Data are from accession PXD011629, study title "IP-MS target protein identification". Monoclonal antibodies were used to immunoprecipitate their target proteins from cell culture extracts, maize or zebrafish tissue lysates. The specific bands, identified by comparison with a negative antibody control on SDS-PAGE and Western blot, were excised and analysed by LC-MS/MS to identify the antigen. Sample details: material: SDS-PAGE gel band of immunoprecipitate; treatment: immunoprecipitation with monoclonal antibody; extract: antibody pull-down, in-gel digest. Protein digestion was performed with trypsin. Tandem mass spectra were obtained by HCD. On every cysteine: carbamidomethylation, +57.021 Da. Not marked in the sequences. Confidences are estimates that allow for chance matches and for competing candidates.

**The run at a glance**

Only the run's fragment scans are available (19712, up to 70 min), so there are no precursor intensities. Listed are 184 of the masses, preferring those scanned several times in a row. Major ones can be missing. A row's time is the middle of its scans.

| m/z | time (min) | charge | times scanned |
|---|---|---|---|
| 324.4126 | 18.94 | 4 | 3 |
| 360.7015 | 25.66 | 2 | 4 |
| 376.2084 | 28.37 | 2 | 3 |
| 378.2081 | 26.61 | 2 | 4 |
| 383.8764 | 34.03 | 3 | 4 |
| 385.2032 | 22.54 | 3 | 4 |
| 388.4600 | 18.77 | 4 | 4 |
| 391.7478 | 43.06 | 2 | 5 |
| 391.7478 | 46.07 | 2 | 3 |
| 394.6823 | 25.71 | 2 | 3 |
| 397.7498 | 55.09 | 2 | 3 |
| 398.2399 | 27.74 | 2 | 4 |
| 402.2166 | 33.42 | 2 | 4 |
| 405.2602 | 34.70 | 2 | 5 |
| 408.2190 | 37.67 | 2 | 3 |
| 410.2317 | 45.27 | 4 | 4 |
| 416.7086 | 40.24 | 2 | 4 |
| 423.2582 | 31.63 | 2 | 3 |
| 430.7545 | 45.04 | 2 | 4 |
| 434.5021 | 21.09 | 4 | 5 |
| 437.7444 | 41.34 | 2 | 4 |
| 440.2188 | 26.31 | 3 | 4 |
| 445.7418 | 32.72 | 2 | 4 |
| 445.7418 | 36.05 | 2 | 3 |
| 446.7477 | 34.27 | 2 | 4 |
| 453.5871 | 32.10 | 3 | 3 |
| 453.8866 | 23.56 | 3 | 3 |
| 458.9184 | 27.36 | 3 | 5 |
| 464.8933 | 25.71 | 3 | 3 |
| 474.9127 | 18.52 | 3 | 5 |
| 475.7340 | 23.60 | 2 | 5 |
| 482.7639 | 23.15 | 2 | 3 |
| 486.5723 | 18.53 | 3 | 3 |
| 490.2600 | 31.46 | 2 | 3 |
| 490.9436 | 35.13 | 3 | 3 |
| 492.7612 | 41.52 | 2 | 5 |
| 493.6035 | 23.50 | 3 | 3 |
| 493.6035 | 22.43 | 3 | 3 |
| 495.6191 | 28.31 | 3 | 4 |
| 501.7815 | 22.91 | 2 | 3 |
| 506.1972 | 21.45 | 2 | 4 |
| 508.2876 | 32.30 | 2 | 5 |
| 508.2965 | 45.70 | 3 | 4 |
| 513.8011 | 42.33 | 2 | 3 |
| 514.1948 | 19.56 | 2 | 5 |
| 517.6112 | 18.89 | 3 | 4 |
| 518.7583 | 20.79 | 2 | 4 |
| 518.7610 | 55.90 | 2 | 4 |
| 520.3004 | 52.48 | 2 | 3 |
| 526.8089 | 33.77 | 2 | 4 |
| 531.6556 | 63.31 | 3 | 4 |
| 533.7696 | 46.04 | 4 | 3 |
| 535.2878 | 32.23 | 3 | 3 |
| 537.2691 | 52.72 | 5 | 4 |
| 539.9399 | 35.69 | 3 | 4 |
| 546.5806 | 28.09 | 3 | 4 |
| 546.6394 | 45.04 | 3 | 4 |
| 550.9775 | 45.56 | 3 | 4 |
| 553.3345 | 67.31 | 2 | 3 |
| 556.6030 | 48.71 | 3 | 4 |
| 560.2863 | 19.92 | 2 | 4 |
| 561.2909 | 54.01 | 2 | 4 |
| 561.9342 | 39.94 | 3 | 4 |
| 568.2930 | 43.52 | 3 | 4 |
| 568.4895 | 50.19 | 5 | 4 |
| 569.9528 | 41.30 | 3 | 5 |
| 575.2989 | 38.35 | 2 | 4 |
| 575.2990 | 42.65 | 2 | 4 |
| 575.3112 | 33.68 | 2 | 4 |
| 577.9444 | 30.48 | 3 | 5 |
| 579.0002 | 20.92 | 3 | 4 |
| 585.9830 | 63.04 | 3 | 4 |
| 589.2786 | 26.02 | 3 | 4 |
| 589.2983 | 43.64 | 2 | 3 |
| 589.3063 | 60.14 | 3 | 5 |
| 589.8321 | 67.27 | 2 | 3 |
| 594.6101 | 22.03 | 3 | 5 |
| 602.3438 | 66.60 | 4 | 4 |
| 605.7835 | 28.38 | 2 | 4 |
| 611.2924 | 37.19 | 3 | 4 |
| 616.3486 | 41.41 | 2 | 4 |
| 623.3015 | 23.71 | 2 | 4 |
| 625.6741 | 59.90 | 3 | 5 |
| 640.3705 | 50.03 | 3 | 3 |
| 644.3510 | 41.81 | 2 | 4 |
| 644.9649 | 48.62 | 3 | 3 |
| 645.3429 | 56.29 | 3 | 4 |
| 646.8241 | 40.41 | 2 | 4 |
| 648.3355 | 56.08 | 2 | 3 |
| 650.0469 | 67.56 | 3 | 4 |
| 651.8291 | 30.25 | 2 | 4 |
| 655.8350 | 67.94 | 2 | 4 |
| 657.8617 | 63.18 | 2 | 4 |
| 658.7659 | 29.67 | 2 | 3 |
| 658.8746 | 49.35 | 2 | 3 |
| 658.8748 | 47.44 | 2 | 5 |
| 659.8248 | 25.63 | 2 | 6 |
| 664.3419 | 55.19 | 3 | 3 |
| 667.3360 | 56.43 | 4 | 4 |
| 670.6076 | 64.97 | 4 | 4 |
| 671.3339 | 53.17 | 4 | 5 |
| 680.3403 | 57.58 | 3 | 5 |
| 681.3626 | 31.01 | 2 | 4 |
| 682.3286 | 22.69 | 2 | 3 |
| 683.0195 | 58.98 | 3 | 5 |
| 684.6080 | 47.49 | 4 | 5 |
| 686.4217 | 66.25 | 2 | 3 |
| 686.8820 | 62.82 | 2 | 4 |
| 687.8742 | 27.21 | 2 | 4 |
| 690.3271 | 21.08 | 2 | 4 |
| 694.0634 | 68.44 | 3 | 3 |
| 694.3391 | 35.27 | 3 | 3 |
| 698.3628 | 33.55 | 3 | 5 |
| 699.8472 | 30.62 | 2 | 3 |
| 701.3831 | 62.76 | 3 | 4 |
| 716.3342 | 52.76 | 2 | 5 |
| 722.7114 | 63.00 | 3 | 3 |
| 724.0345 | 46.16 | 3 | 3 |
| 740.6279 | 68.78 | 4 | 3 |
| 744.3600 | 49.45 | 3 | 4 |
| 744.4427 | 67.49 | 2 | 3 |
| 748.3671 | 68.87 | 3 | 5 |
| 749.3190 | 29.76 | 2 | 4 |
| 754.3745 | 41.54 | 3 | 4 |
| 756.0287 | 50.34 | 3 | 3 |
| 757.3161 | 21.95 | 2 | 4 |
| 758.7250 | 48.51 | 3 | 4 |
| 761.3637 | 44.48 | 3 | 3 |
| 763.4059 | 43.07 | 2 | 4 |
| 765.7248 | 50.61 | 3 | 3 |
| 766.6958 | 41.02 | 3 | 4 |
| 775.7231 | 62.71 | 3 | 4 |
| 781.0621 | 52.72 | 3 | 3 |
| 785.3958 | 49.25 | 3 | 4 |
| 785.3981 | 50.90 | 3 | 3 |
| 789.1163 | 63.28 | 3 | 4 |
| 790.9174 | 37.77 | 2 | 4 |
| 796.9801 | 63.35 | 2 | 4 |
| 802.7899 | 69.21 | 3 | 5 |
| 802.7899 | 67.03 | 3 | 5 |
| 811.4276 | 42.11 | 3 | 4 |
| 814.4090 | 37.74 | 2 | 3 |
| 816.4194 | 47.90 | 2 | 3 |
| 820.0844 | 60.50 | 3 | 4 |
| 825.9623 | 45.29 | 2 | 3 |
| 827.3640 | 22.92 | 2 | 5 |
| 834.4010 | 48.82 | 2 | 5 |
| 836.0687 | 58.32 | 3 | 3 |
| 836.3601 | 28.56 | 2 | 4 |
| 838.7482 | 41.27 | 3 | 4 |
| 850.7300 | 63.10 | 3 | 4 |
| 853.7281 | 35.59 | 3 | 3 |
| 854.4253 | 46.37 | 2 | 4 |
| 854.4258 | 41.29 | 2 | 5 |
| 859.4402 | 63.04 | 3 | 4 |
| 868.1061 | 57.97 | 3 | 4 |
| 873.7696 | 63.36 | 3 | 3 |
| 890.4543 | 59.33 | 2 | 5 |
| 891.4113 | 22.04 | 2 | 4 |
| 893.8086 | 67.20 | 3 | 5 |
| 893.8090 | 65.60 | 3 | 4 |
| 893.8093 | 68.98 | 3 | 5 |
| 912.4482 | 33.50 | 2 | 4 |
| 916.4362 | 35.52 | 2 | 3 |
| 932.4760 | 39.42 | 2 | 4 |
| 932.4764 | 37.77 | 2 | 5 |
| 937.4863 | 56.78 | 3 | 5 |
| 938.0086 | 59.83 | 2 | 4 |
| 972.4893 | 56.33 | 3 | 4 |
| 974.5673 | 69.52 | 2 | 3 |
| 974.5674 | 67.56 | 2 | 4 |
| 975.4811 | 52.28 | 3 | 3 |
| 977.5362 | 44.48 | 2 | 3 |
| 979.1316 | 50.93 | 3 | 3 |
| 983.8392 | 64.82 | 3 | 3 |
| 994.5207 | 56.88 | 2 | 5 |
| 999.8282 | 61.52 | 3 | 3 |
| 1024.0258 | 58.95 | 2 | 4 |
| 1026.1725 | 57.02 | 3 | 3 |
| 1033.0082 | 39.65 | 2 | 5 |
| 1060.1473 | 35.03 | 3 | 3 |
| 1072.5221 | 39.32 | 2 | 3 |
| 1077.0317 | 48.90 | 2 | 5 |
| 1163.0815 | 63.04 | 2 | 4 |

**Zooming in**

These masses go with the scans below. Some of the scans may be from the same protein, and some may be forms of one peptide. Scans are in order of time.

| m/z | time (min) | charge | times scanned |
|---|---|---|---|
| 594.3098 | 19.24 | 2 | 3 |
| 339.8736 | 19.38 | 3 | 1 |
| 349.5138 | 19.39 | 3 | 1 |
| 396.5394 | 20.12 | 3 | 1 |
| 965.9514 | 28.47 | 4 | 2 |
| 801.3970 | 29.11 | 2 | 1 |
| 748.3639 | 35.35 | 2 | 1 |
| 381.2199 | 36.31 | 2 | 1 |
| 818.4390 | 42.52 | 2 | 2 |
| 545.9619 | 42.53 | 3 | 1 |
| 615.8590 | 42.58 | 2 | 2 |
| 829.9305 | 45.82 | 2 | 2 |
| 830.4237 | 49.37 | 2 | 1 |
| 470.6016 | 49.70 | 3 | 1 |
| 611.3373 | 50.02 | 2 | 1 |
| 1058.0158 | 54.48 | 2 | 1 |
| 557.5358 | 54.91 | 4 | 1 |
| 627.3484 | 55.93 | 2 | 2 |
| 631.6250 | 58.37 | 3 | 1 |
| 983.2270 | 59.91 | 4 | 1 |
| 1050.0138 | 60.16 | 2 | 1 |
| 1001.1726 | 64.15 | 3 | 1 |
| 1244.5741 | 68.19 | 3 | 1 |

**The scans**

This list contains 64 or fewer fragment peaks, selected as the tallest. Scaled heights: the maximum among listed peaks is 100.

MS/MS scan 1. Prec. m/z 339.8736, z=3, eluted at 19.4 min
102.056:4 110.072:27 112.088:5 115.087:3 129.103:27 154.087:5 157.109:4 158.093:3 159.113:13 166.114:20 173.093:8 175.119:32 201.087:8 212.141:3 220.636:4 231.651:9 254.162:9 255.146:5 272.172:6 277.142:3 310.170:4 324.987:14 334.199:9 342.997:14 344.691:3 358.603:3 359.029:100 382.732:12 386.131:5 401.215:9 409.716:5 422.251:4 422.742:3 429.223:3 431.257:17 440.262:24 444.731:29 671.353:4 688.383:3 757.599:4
Proposed peptide: RPPARPAPR [very strong]
Peaks accounted for: imm R-NH3 at 112.088, y1-H2O at 157.109, y1-NH3 at 158.093, y1 at 175.119, y4++ at 220.636, b2 at 254.162, y2-NH3 at 255.146, y2 at 272.172, y7++ at 382.732, b4 at 422.251, y8-NH3++ at 422.742, y8++ at 431.257, y4 at 440.262

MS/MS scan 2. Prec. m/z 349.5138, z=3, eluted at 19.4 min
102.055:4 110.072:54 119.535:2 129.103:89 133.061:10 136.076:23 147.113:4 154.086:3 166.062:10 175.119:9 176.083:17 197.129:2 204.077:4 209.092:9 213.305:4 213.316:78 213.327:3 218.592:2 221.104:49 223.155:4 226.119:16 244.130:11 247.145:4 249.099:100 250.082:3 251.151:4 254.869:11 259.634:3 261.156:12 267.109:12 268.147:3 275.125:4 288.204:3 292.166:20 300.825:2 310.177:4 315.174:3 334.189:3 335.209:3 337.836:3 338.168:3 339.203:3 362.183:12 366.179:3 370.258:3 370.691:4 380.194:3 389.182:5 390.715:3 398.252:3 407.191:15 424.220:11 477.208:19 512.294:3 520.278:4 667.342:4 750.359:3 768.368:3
Proposed peptide: EHIDKYKN [very strong]
Peaks accounted for: a1 at 102.055, imm H at 110.072, y1 at 133.061, imm Y at 136.076, int(HI-CO) at 223.155, y2-NH3 at 244.130, b2-H2O at 249.099, int(HI) at 251.151, y2 at 261.156, b2 at 267.109, y4-NH3++ at 268.147, int(KY) at 292.166, b3-H2O at 362.183, int(HID) at 366.179, b3 at 380.194, y6++ at 390.715, y3-NH3 at 407.191, y3 at 424.220, b4-H2O at 477.208, int(IDKY) at 520.278, y5 at 667.342, b6-H2O at 768.368

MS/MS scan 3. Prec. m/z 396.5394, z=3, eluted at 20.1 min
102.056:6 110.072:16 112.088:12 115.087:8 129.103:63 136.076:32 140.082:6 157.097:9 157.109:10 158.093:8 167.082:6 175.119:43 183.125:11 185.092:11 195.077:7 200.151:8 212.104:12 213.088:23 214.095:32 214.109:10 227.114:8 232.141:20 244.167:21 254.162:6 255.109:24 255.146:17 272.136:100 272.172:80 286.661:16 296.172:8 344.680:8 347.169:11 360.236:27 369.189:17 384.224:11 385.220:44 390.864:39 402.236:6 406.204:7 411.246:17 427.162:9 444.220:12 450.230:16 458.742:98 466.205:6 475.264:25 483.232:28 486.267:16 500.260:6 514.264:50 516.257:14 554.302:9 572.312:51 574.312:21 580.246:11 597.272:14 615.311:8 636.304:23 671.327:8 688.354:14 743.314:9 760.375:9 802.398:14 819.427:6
Proposed peptide: RDPNNYRPR [very strong]
Peaks accounted for: imm R-NH3 at 112.088, imm Y at 136.076, y1-H2O at 157.109, y1-NH3 at 158.093, y1 at 175.119, int(DP-CO) at 185.092, int(PN) at 212.104, int(DP) at 213.088, y2-H2O at 254.162, b2-NH3 at 255.109, y2-NH3 at 255.146, b2 at 272.136, y2 at 272.172, y4++ at 296.172, y5-NH3++ at 344.680, b3 at 369.189, precursor-NH3+++ at 390.864, y3-NH3 at 411.246, y7-NH3++ at 450.230, y7++ at 458.742, b4-NH3 at 466.205, b4 at 483.232, y8++ at 516.257, y4-NH3 at 574.312, b5-NH3 at 580.246, b5 at 597.272, y5-NH3 at 688.354, b6-NH3 at 743.314, y6-NH3 at 802.398, y6 at 819.427

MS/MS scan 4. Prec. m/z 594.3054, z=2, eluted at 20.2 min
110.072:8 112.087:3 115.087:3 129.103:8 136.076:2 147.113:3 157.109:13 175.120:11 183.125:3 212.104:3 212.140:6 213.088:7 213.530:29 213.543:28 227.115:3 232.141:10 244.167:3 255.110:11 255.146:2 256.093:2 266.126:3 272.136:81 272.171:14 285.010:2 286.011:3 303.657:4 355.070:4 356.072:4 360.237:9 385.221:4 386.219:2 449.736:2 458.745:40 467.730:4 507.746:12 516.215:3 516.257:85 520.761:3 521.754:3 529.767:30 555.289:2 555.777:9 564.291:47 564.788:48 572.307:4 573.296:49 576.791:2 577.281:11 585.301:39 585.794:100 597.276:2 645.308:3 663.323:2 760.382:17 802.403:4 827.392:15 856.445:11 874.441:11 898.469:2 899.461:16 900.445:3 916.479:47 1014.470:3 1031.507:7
Same neutral mass as scan 3, in a different charge state and at about the same time. The peaks in common include that scan's b2, b5, y1, y2, y7++ and y8++.
Proposed peptide: RDPNNYRPR [strong]
Peaks accounted for: imm R-NH3 at 112.087, imm Y at 136.076, y1-H2O at 157.109, y1 at 175.120, int(PN) at 212.104, int(DP) at 213.088, b2-NH3 at 255.110, y2-NH3 at 255.146, b2 at 272.136, y2 at 272.171, y7++ at 458.745, y8-NH3++ at 507.746, y8++ at 516.257, precursor-H2O++ at 585.301, precursor-NH3++ at 585.794, b5 at 597.276, int(PNNYR) at 645.308, y6-NH3 at 802.403, y7 at 916.479, y8-NH3 at 1014.470, y8 at 1031.507

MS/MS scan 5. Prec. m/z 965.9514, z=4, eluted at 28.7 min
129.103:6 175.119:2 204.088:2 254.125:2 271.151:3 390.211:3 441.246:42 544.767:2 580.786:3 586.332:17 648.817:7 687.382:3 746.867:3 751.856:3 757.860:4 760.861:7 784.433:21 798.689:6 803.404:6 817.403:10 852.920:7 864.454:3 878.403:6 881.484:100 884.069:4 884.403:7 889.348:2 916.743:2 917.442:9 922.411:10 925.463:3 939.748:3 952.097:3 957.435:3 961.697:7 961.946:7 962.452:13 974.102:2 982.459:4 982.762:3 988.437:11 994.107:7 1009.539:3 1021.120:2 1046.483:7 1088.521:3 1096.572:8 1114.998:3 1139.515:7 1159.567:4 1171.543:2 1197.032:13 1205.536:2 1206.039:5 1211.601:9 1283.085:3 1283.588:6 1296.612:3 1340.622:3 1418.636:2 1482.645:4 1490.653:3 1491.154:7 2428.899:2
Proposed peptide: NRPGLSYHYAHSHLAEEEGEDKEDSQPPTPVSQR [very strong]
Peaks accounted for: y1 at 175.119, b2-NH3 at 254.125, b2 at 271.151, y3 at 390.211, y8++ at 441.246, b9++ at 544.767, y5 at 586.332, b11++ at 648.817, y6 at 687.382, b13-H2O++ at 751.856, b13++ at 760.861, y7 at 784.433, b14++ at 817.403, b15++ at 852.920, y8-NH3 at 864.454, y8 at 881.484, b23+++ at 884.069, b23+++ iso1 at 884.403, b16++ at 917.442, b24+++ at 922.411, b8 at 925.463, precursor-NH3++++ at 961.697, precursor-NH3++++ iso1 at 961.946, b26+++ at 994.107, y9 at 1009.539, b18++ at 1046.483, b9 at 1088.521, y10 at 1096.572, b20++ at 1139.515, b10 at 1159.567, b21++ at 1197.032, y11 at 1211.601, y23++ at 1283.085, y23++ iso1 at 1283.588, b11 at 1296.612, b26++ at 1490.653, b26++ iso1 at 1491.154

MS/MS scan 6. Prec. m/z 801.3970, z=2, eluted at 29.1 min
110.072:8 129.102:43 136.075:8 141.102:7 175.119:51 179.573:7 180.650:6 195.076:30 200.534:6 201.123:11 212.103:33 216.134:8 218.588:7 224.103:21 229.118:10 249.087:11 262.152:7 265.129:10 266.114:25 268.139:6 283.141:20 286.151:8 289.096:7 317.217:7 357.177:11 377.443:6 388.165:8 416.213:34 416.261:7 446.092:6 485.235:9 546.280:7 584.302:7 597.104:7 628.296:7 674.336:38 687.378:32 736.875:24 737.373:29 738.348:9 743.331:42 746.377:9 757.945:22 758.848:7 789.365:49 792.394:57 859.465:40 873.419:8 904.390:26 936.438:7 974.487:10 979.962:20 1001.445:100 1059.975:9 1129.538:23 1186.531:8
Proposed peptide: ERNVEDLSGGELQR [very strong]
Peaks accounted for: y1 at 175.119, b2-H2O at 268.139, b2 at 286.151, int(GGEL) at 357.177, y3 at 416.261, y13++ at 736.875, y13++ iso1 at 737.373, b6 at 743.331, y7 at 746.377, precursor-H2O++ at 792.394, y8 at 859.465, y9 at 974.487, b11 at 1186.531

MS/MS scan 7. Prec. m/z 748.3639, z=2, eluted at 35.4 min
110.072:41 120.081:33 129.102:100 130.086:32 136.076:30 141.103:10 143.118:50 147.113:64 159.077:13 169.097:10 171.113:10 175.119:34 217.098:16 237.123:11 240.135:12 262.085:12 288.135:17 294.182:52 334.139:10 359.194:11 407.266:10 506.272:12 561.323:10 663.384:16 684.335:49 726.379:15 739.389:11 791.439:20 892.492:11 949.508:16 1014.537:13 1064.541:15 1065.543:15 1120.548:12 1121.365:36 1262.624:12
Proposed peptide: GIGGM(ox)DGTQQQIFK [very strong]
Peaks accounted for: imm F at 120.081, y1-H2O at 129.102, y1-NH3 at 130.086, a2 at 143.118, y1 at 147.113, b2 at 171.113, int(GGM(ox)) at 262.085, y2 at 294.182, y3 at 407.266, y5 at 663.384, y6 at 791.439, y7 at 892.492, y8 at 949.508, y9 at 1064.541, y9 iso1 at 1065.543

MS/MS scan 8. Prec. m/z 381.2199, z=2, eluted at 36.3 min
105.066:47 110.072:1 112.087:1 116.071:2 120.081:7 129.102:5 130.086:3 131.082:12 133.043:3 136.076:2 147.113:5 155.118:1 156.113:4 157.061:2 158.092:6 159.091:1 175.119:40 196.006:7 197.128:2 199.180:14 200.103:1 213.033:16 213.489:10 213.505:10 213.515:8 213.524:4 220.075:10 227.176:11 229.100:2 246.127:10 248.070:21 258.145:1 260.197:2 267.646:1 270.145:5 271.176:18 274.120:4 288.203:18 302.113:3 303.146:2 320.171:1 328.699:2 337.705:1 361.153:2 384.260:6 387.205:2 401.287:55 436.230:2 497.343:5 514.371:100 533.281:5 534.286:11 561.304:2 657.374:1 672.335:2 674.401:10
Proposed peptide: not identified

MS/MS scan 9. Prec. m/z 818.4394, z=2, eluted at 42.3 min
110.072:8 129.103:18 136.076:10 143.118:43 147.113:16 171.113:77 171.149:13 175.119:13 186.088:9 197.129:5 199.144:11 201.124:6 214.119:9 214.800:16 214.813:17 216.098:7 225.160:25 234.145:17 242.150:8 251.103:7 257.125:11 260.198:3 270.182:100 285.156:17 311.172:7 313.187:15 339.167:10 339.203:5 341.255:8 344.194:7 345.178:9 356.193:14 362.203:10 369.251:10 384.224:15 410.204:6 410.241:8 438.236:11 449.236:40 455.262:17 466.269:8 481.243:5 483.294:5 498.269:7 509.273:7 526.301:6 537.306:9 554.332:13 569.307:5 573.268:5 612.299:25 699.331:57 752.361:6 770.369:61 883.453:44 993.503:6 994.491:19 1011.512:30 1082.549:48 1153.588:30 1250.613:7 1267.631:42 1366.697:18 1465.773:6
Proposed peptide: AVVVNAAQLASYSQSK [very strong]
Peaks accounted for: y1-H2O at 129.103, imm Y at 136.076, a2 at 143.118, y1 at 147.113, b2 at 171.113, int(VV-CO) at 171.149, int(NA) at 186.088, int(VV) at 199.144, int(VN) at 214.119, int(SQ) at 216.098, y2 at 234.145, int(QL) at 242.150, int(SY) at 251.103, int(NAA) at 257.125, b3 at 270.182, int(VNA) at 285.156, int(VVN) at 313.187, a4 at 341.255, y3-H2O at 344.194, y3-NH3 at 345.178, int(VNAA) at 356.193, y3 at 362.203, b4 at 369.251, int(VVNA) at 384.224, y4 at 449.236, b5-NH3 at 466.269, b5 at 483.294, b6-NH3 at 537.306, b6 at 554.332, y5 at 612.299, y6 at 699.331, y7-H2O at 752.361, y7 at 770.369, y8 at 883.453, y9-H2O at 993.503, y9-NH3 at 994.491, y9 at 1011.512, y10 at 1082.549, y11 at 1153.588, y12-NH3 at 1250.613, y12 at 1267.631, y13 at 1366.697, y14 at 1465.773

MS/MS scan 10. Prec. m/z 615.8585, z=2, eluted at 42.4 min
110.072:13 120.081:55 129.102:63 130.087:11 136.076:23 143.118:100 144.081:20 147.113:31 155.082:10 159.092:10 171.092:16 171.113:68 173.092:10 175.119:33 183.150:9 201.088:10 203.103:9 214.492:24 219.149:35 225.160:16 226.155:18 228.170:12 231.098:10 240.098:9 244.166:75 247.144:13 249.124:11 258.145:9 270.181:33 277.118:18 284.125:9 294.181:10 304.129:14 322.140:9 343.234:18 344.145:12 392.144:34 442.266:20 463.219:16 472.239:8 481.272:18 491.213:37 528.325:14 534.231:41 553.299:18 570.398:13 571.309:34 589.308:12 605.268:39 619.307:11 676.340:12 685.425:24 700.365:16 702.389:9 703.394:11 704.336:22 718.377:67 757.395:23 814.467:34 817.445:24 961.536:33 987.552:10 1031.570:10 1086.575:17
Proposed peptide: GIVFEDVKVPK [very strong]
Peaks accounted for: imm F at 120.081, y1-H2O at 129.102, y1-NH3 at 130.087, a2 at 143.118, y1 at 147.113, b2 at 171.113, y2-H2O at 226.155, y2 at 244.166, b3 at 270.181, y3 at 343.234, int(EDV) at 344.145, int(FED) at 392.144, int(DVKV) at 442.266, int(EDVK) at 472.239, y8++ at 481.272, int(VFED) at 491.213, y5 at 570.398, y6 at 685.425, y7 at 814.467, y8 at 961.536, b9 at 987.552

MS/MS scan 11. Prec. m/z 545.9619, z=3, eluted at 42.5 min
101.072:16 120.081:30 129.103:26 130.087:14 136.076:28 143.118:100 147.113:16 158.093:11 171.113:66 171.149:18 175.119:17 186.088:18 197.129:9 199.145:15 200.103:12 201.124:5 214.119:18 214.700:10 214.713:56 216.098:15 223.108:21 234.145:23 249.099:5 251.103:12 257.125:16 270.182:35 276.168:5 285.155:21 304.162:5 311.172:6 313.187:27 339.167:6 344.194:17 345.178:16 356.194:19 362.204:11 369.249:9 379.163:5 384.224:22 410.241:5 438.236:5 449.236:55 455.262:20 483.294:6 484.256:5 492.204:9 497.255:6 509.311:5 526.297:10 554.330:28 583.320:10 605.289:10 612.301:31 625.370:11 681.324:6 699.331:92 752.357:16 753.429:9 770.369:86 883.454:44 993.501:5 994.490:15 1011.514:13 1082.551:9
Same neutral mass as scan 9, in a different charge state and at about the same time. Recurring here: scan 9's y3, y4, y5, y6, y7, y8, y9 and y10.
Proposed peptide: AVVVNAAQLASYSQSK [very strong]
Peaks accounted for: imm Q at 101.072, y1-H2O at 129.103, y1-NH3 at 130.087, imm Y at 136.076, a2 at 143.118, y1 at 147.113, int(NA-CO) at 158.093, b2 at 171.113, int(VV-CO) at 171.149, int(NA) at 186.088, int(VV) at 199.145, int(AQ) at 200.103, int(VN) at 214.119, int(SQ) at 216.098, int(SY-CO) at 223.108, y2 at 234.145, int(SY) at 251.103, int(NAA) at 257.125, b3 at 270.182, int(VNA) at 285.155, int(VVN) at 313.187, y3-H2O at 344.194, y3-NH3 at 345.178, int(VNAA) at 356.194, y3 at 362.204, b4 at 369.249, int(YSQ) at 379.163, int(VVNA) at 384.224, y4 at 449.236, b5 at 483.294, y9-H2O++ at 497.255, b6 at 554.330, y5 at 612.301, b7 at 625.370, y6-H2O at 681.324, y6 at 699.331, y7-H2O at 752.357, b8 at 753.429, y7 at 770.369, y8 at 883.454, y9-H2O at 993.501, y9-NH3 at 994.490, y9 at 1011.514, y10 at 1082.551

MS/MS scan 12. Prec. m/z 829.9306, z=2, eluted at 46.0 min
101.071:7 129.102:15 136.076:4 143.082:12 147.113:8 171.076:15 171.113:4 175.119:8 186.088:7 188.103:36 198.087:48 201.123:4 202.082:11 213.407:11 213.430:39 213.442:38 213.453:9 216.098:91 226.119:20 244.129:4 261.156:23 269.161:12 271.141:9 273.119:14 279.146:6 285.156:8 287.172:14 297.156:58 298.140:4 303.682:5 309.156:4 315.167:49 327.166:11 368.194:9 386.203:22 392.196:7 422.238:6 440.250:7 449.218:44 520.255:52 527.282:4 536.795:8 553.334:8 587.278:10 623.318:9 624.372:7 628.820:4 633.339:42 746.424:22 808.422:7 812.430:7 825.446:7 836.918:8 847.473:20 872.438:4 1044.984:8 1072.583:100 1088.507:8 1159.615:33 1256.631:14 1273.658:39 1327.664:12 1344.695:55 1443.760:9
Proposed peptide: NTVANSPQTLLAGMNK [very strong]
Peaks accounted for: imm Q at 101.071, y1-H2O at 129.102, y1 at 147.113, int(VA) at 171.113, int(AN) at 186.088, a2 at 188.103, b2-H2O at 198.087, int(TV) at 201.123, int(NS) at 202.082, b2 at 216.098, int(PQ) at 226.119, y2-NH3 at 244.129, y2 at 261.156, int(ANS) at 273.119, int(VAN) at 285.156, a3 at 287.172, b3-H2O at 297.156, b3-NH3 at 298.140, int(PQT-H2O) at 309.156, b3 at 315.167, int(PQT) at 327.166, b4-H2O at 368.194, b4 at 386.203, y3 at 392.196, int(PQTL) at 440.250, y4 at 449.218, y5 at 520.255, y10++ at 536.795, int(PQTLL) at 553.334, b6 at 587.278, int(PQTLLA) at 624.372, y12-NH3++ at 628.820, y6 at 633.339, y7 at 746.424, y8 at 847.473, y10 at 1072.583, y11 at 1159.615, y12-NH3 at 1256.631, y12 at 1273.658, y13-NH3 at 1327.664, y13 at 1344.695, y14 at 1443.760

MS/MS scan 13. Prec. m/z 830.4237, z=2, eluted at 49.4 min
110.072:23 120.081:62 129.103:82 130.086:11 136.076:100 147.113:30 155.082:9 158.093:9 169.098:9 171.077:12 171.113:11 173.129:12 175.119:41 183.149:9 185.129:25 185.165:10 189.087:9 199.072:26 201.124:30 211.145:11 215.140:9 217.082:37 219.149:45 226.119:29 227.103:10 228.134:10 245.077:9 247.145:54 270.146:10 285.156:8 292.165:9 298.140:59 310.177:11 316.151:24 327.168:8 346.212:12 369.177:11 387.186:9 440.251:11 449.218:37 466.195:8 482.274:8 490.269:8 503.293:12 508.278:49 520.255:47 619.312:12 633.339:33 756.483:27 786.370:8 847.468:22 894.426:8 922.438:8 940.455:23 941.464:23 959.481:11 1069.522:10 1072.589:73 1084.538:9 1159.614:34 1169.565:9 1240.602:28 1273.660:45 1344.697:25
Compared with scan 12, this peptide measures about 0.99 Da heavier. The peaks in common include that scan's y4, y5, y6, y8, y10, y11, y12 and y13. Moved by the same mass: that scan's b2 to 217.082, b3 to 316.151, b4 to 387.186.
Proposed peptide: N(deam)TVANSPQTLLAGMNK [very strong]
Peaks accounted for: y1-H2O at 129.103, y1-NH3 at 130.086, y1 at 147.113, a2 at 189.087, b2-H2O at 199.072, b2 at 217.082, int(VAN) at 285.156, b3-H2O at 298.140, b3 at 316.151, int(PQT) at 327.168, b4-H2O at 369.177, b4 at 387.186, int(PQTL) at 440.251, y4 at 449.218, y5 at 520.255, y6 at 633.339, y8 at 847.468, y10 at 1072.589, y11 at 1159.614, y12 at 1273.660, y13 at 1344.697

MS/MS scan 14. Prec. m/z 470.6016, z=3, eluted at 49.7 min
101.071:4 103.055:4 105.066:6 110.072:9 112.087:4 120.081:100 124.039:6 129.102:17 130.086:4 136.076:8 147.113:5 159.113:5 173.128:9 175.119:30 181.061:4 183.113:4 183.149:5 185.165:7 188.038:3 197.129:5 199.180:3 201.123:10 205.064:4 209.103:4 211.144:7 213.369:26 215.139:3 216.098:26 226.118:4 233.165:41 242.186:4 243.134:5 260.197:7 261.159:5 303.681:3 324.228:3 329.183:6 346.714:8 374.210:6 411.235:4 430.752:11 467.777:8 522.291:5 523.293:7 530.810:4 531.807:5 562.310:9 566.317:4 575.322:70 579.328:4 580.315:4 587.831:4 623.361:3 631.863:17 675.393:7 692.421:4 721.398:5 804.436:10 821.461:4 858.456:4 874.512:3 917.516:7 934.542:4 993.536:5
Proposed peptide: FLSQLEITFRR [very strong]
Peaks accounted for: imm Q at 101.071, imm R-NH3 at 112.087, imm F at 120.081, int(LS-CO) at 173.128, y1 at 175.119, int(LS-H2O) at 183.113, int(IT-H2O) at 197.129, int(LS) at 201.123, int(IT) at 215.139, int(SQ) at 216.098, a2 at 233.165, int(LE) at 243.134, b2 at 261.159, int(LSQ) at 329.183, y5++ at 346.714, y6++ at 411.235, y7++ at 467.777, y8-NH3++ at 523.293, y8++ at 531.807, y4-NH3 at 562.310, y9-H2O++ at 566.317, y9++ at 575.322, y10++ at 631.863, y5-NH3 at 675.393, y5 at 692.421, y6-NH3 at 804.436, y6 at 821.461, y7-NH3 at 917.516, y7 at 934.542

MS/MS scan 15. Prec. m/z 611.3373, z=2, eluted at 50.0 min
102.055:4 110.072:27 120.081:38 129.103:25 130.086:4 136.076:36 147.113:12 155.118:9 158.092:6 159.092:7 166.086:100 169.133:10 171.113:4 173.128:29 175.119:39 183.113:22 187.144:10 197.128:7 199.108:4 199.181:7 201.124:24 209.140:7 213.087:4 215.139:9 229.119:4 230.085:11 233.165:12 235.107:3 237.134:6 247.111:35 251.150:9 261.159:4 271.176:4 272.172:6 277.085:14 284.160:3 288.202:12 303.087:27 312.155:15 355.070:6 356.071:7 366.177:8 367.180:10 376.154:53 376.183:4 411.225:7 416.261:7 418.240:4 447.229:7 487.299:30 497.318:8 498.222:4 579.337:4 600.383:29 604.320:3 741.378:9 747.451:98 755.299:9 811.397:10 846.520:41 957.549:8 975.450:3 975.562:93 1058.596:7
Proposed peptide: VM(ox)EVFLAQLR [very strong]
Peaks accounted for: imm E at 102.055, imm F at 120.081, y1-NH3 at 158.092, y1 at 175.119, b2-CH4SO at 183.113, int(EV-CO) at 201.124, int(EV) at 229.119, int(FL-CO) at 233.165, b2 at 247.111, int(FL) at 261.159, y2-NH3 at 271.176, int(M(ox)E) at 277.085, y2 at 288.202, b3-CH4SO at 312.155, b3 at 376.154, b4-CH4SO at 411.225, y3 at 416.261, y4 at 487.299, precursor-CH4SO++ at 579.337, y5 at 600.383, y6 at 747.451, y7 at 846.520, y8-H2O at 957.549, y8 at 975.562, y9-CH4SO at 1058.596

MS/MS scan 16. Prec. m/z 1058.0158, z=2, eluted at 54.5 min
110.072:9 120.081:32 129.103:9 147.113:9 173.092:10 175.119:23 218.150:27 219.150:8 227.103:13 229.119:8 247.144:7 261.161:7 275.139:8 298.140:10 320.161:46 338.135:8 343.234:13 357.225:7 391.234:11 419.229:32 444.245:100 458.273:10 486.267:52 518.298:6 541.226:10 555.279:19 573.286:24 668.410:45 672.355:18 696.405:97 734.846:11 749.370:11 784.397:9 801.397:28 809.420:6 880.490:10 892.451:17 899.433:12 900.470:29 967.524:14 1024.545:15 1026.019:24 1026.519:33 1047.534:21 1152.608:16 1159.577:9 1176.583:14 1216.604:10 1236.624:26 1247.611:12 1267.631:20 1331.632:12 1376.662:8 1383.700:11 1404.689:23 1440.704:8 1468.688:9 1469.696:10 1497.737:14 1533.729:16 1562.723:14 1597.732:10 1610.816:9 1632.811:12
Proposed peptide: TAFVVEHDFIM(ox)ATYLADR [very strong]
Peaks accounted for: imm H at 110.072, imm F at 120.081, b2 at 173.092, y1 at 175.119, b3 at 320.161, a4 at 391.234, b4 at 419.229, b5 at 518.298, y12++ at 734.846, b7 at 784.397, y7 at 809.420, y8-CH4SO at 892.451, b8 at 899.433, precursor-CH4SO++ at 1026.019, precursor-CH4SO++ iso1 at 1026.519, y10-CH4SO at 1152.608, b10 at 1159.577, y10 at 1216.604, y11-CH4SO at 1267.631, y11 at 1331.632, y12-CH4SO at 1404.689, y12 at 1468.688, y12 iso1 at 1469.696, y13-CH4SO at 1533.729, y13 at 1597.732, y14-CH4SO at 1632.811

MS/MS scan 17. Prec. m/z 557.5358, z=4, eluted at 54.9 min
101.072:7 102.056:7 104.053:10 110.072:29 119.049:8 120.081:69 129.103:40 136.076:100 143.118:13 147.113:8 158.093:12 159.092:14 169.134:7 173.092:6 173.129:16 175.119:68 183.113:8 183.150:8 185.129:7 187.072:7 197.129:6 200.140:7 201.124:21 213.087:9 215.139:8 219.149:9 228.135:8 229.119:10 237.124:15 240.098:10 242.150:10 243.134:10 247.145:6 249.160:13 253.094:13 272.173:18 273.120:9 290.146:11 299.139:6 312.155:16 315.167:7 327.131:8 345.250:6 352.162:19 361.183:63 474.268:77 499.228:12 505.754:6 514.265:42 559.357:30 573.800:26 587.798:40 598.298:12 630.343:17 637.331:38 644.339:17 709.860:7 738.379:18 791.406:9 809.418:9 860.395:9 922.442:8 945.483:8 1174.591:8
Proposed peptide: KTAFVVEHDFIMATYLADR [very strong]
Peaks accounted for: imm E at 102.056, imm M at 104.053, imm H at 110.072, imm F at 120.081, imm Y at 136.076, y1-NH3 at 158.093, int(TA) at 173.092, y1 at 175.119, int(LA) at 185.129, int(AD) at 187.072, int(VE-CO) at 201.124, int(FV-CO) at 219.149, int(VE) at 229.119, int(FV) at 247.145, int(HD) at 253.094, y2-NH3 at 273.120, y2 at 290.146, y3 at 361.183, y4 at 474.268, b9-NH3++ at 505.754, b9++ at 514.265, b10++ at 587.798, y5 at 637.331, b11++ at 644.339, b12++ at 709.860, y6 at 738.379, y7-H2O at 791.406, y7 at 809.418, y8-H2O at 922.442, b10 at 1174.591

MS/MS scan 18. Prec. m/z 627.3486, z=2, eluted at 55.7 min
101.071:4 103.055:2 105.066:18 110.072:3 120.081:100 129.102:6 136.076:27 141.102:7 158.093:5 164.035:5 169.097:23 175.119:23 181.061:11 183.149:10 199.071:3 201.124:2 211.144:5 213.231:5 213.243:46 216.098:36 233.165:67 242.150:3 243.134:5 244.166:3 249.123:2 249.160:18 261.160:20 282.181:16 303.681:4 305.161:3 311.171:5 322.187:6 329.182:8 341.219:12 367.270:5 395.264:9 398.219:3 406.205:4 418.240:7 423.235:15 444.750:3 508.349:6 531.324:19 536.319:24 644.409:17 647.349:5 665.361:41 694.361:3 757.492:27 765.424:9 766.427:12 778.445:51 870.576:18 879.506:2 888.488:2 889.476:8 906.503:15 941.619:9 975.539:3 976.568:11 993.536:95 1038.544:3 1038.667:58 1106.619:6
Relative to scan 14, this peptide measures about 156.10 Da lighter. The peaks in common include that scan's b2 and y1. Shifted by that mass: scan 14's y5 to 536.319 (y4 here), y6 to 665.361 (y5 here), y7 to 778.445 (y6 here).
Proposed peptide: FLSQLEITFR [very strong]
Peaks accounted for: imm Q at 101.071, imm F at 120.081, y1-NH3 at 158.093, y1 at 175.119, int(LS) at 201.124, a2 at 233.165, int(QL) at 242.150, int(LE) at 243.134, int(TF) at 249.123, b2 at 261.160, y2-NH3 at 305.161, int(LSQ-H2O) at 311.171, y2 at 322.187, int(LSQ) at 329.182, y3-NH3 at 406.205, y3 at 423.235, y7-H2O++ at 444.750, y4 at 536.319, y5-H2O at 647.349, y5 at 665.361, y6 at 778.445, y7-H2O at 888.488, y7-NH3 at 889.476, y7 at 906.503, y8 at 993.536, y9 at 1106.619
Likely also present: SQPAILLLTAAR (2+, m/z 627.38): b2 at 216.098, y4 at 418.240, y5 at 531.324, y6 at 644.409, y7 at 757.492, y8 at 870.576, y9 at 941.619, y10 at 1038.667

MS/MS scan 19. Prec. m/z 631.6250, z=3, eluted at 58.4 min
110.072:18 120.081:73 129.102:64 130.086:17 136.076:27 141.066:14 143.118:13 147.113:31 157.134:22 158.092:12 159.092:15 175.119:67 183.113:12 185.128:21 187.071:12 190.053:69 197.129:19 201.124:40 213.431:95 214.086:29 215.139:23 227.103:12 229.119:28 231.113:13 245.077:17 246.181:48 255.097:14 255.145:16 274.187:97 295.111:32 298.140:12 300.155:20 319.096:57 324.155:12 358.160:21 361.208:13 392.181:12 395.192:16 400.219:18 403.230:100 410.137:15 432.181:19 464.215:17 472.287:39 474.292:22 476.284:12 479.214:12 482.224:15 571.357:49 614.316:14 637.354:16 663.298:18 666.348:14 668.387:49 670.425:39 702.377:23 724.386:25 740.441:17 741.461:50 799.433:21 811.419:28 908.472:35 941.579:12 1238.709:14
Proposed peptide: ADIFM(ox)FDEPSSYLDVK [very strong]
Peaks accounted for: imm F at 120.081, y1-H2O at 129.102, y1-NH3 at 130.086, imm Y at 136.076, y1 at 147.113, b2 at 187.071, y2 at 246.181, b3 at 300.155, y3 at 361.208, int(YLD) at 392.181, int(M(ox)FD) at 410.137, y4 at 474.292, int(SYLD) at 479.214, y5 at 637.354, int(PSSYLD) at 663.298, y6 at 724.386, y7 at 811.419, y8 at 908.472

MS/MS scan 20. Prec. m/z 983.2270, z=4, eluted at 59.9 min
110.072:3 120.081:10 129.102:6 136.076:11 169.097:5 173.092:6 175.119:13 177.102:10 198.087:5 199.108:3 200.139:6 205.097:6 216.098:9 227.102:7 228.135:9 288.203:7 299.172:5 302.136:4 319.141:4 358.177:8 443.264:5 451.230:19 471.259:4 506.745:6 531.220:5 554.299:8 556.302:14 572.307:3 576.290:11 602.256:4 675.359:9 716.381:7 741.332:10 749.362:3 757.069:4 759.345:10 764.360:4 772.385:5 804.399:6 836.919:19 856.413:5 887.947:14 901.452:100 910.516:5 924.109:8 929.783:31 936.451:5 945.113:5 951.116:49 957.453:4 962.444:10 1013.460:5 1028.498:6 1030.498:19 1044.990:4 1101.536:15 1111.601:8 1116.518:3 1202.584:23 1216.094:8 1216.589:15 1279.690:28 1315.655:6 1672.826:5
Proposed peptide: GFNTEALNIYQFTPPHYYTPPYLTAEPEVTYHR [strong]
Peaks accounted for: imm H at 110.072, imm F at 120.081, imm Y at 136.076, int(TA) at 173.092, y1 at 175.119, a2 at 177.102, int(NT-H2O) at 198.087, int(TP) at 199.108, int(LN-CO) at 200.139, b2 at 205.097, int(NT) at 216.098, int(EP) at 227.102, int(LN) at 228.135, int(ALN) at 299.172, int(TEA) at 302.136, b3 at 319.141, int(PPY) at 358.177, y7++ at 451.230, int(PPYL) at 471.259, y8-H2O++ at 506.745, b5-H2O at 531.220, int(PPYLT) at 572.307, y4 at 576.290, b6-H2O at 602.256, y5 at 675.359, int(PPHYYT) at 759.345, y6 at 804.399, y14++ at 836.919, y7 at 901.452, y23+++ at 936.451, y8-NH3 at 1013.460, y25+++ at 1028.498, y8 at 1030.498, y9 at 1101.536, y10 at 1202.584, y20++ at 1216.094, y20++ iso1 at 1216.589, y11 at 1315.655, y14 at 1672.826

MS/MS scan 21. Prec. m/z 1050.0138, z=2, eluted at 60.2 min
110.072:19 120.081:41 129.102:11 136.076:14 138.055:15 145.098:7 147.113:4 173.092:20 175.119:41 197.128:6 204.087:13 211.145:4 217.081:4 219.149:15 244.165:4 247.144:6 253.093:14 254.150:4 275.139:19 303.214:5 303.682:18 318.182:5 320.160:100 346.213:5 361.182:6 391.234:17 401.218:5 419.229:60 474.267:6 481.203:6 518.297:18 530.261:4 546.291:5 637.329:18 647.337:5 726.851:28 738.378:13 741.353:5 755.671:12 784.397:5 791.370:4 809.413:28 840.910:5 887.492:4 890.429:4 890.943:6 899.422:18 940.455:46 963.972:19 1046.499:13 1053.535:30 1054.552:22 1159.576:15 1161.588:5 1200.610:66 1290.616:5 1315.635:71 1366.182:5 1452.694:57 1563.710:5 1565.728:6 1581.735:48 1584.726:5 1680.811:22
Compared with scan 16, this peptide measures about 16.00 Da lighter. Recurring here: that scan's b3, b4, b5, b7, b8, b10, y1 and y7. Shifted by that mass, divided by the ion's charge: scan 16's y10 to 1200.610, y11 to 1315.635, y12 to 1452.694, y12++ to 726.851, y13 to 1581.735.
Proposed peptide: TAFVVEHDFIMATYLADR [very strong]
Peaks accounted for: imm H at 110.072, imm F at 120.081, imm Y at 136.076, a2 at 145.098, b2 at 173.092, y1 at 175.119, int(FV-CO) at 219.149, int(FV) at 247.144, int(HD) at 253.093, int(AFV) at 318.182, b3 at 320.160, int(FVV) at 346.213, y3 at 361.182, a4 at 391.234, b4-H2O at 401.218, b4 at 419.229, y4 at 474.267, int(VEHD) at 481.203, b5 at 518.297, y5 at 637.329, b6 at 647.337, y12++ at 726.851, y6 at 738.378, b7 at 784.397, y13++ at 791.370, y7 at 809.413, y14++ at 840.910, b8 at 899.422, y8 at 940.455, y16++ at 963.972, b9 at 1046.499, y9 at 1053.535, b10 at 1159.576, y10 at 1200.610, b11 at 1290.616, y11 at 1315.635, y12 at 1452.694, y13-H2O at 1563.710, y13 at 1581.735, y14 at 1680.811

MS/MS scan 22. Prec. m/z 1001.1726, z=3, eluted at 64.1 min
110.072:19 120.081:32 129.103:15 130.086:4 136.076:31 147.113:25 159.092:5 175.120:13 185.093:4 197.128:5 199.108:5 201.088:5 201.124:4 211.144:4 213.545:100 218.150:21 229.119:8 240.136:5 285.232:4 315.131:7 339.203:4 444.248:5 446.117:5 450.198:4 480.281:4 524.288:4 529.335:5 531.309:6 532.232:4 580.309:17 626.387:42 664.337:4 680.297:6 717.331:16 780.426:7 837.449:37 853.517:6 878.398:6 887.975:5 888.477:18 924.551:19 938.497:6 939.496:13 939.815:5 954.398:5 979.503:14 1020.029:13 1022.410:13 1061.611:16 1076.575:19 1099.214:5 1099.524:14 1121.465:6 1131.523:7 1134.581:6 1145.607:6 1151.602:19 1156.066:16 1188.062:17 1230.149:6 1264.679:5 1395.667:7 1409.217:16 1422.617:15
Proposed peptide: QRPMFMSEVVQAYEMLHANLPPTLAK [strong]
Peaks accounted for: imm H at 110.072, imm F at 120.081, y1-H2O at 129.103, y1-NH3 at 130.086, imm Y at 136.076, y1 at 147.113, y2-NH3 at 201.124, y2 at 218.150, int(PPTLA) at 480.281, y5 at 529.335, y10++ at 531.309, y6 at 626.387, y8 at 853.517, b7 at 878.398, y9 at 924.551, y17-H2O++ at 939.496, y10 at 1061.611

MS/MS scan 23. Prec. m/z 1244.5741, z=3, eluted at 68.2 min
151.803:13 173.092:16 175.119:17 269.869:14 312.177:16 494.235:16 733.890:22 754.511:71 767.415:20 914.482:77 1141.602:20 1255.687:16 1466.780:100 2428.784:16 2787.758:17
Proposed peptide: ATSEEDM(ox)AQDTIIYTDESFTPDLNIFQDVLHR isolated at M+1 [weak]
Peaks accounted for: b2 at 173.092, y1 at 175.119, y2 at 312.177, y12++ at 733.890, y6 at 767.415, y7 at 914.482, y9 at 1141.602, y12 at 1466.780

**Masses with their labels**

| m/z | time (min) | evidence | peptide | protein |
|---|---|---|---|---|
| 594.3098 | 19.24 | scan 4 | RDPNNYRPR | ABCE1 |
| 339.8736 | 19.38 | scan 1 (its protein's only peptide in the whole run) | RPPARPAPR | POM121C (or a close relative) (rests on one peptide) |
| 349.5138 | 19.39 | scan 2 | EHIDKYKN | ACADM |
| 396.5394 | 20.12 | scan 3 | RDPNNYRPR | ABCE1 |
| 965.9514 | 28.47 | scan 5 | NRPGLSYHYAHSHLAEEEGEDKEDSQPPTPVSQR | DPF2 |
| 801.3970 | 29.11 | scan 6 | ERNVEDLSGGELQR | ABCE1 |
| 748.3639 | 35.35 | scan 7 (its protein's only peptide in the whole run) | GIGGM(ox)DGTQQQIFK | FASTKD1 (rests on one peptide) |
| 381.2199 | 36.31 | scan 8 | not assigned | - |
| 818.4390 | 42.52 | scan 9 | AVVVNAAQLASYSQSK | SLC25A11 |
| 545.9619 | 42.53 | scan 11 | AVVVNAAQLASYSQSK | SLC25A11 |
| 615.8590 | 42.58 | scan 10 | GIVFEDVKVPK | ACADM |
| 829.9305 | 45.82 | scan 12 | NTVANSPQTLLAGMNK | ABCE1 |
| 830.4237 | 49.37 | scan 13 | N(deam)TVANSPQTLLAGMNK | ABCE1 |
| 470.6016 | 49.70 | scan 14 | FLSQLEITFRR | ABCE1 |
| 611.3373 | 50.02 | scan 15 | VM(ox)EVFLAQLR | PIGS |
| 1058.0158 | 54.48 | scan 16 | TAFVVEHDFIM(ox)ATYLADR | ABCE1 |
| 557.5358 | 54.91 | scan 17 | KTAFVVEHDFIMATYLADR | ABCE1 |
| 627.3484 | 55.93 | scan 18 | FLSQLEITFR | ABCE1 |
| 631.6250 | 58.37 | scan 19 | ADIFM(ox)FDEPSSYLDVK | ABCE1 |
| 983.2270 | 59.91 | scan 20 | GFNTEALNIYQFTPPHYYTPPYLTAEPEVTYHR | PDP2 |
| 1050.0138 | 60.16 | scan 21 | TAFVVEHDFIMATYLADR | ABCE1 |
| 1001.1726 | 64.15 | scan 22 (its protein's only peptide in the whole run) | QRPMFMSEVVQAYEMLHANLPPTLAK | sympk (rests on one peptide) |
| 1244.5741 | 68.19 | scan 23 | ATSEEDM(ox)AQDTIIYTDESFTPDLNIFQDVLHR isolated at M+1 (uncertain) | C9orf72, if the peptide is right |

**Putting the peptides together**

- Scans 2 and 10: 2 peptides of Medium-chain specific acyl-CoA dehydrogenase, mitochondrial (ACADM, P11310, Homo sapiens). These scans cover residues 249-259 and 414-421 of its 421 residues.
- Scans 3, 4, 6, 12, 13, 14, 16, 17, 18, 19 and 21: 8 peptides of ATP-binding cassette sub-family E member 1 (ABCE1, P61221, Homo sapiens). These scans cover residues 211-224, 235-250, 513-531 and 542-576 of its 599 residues.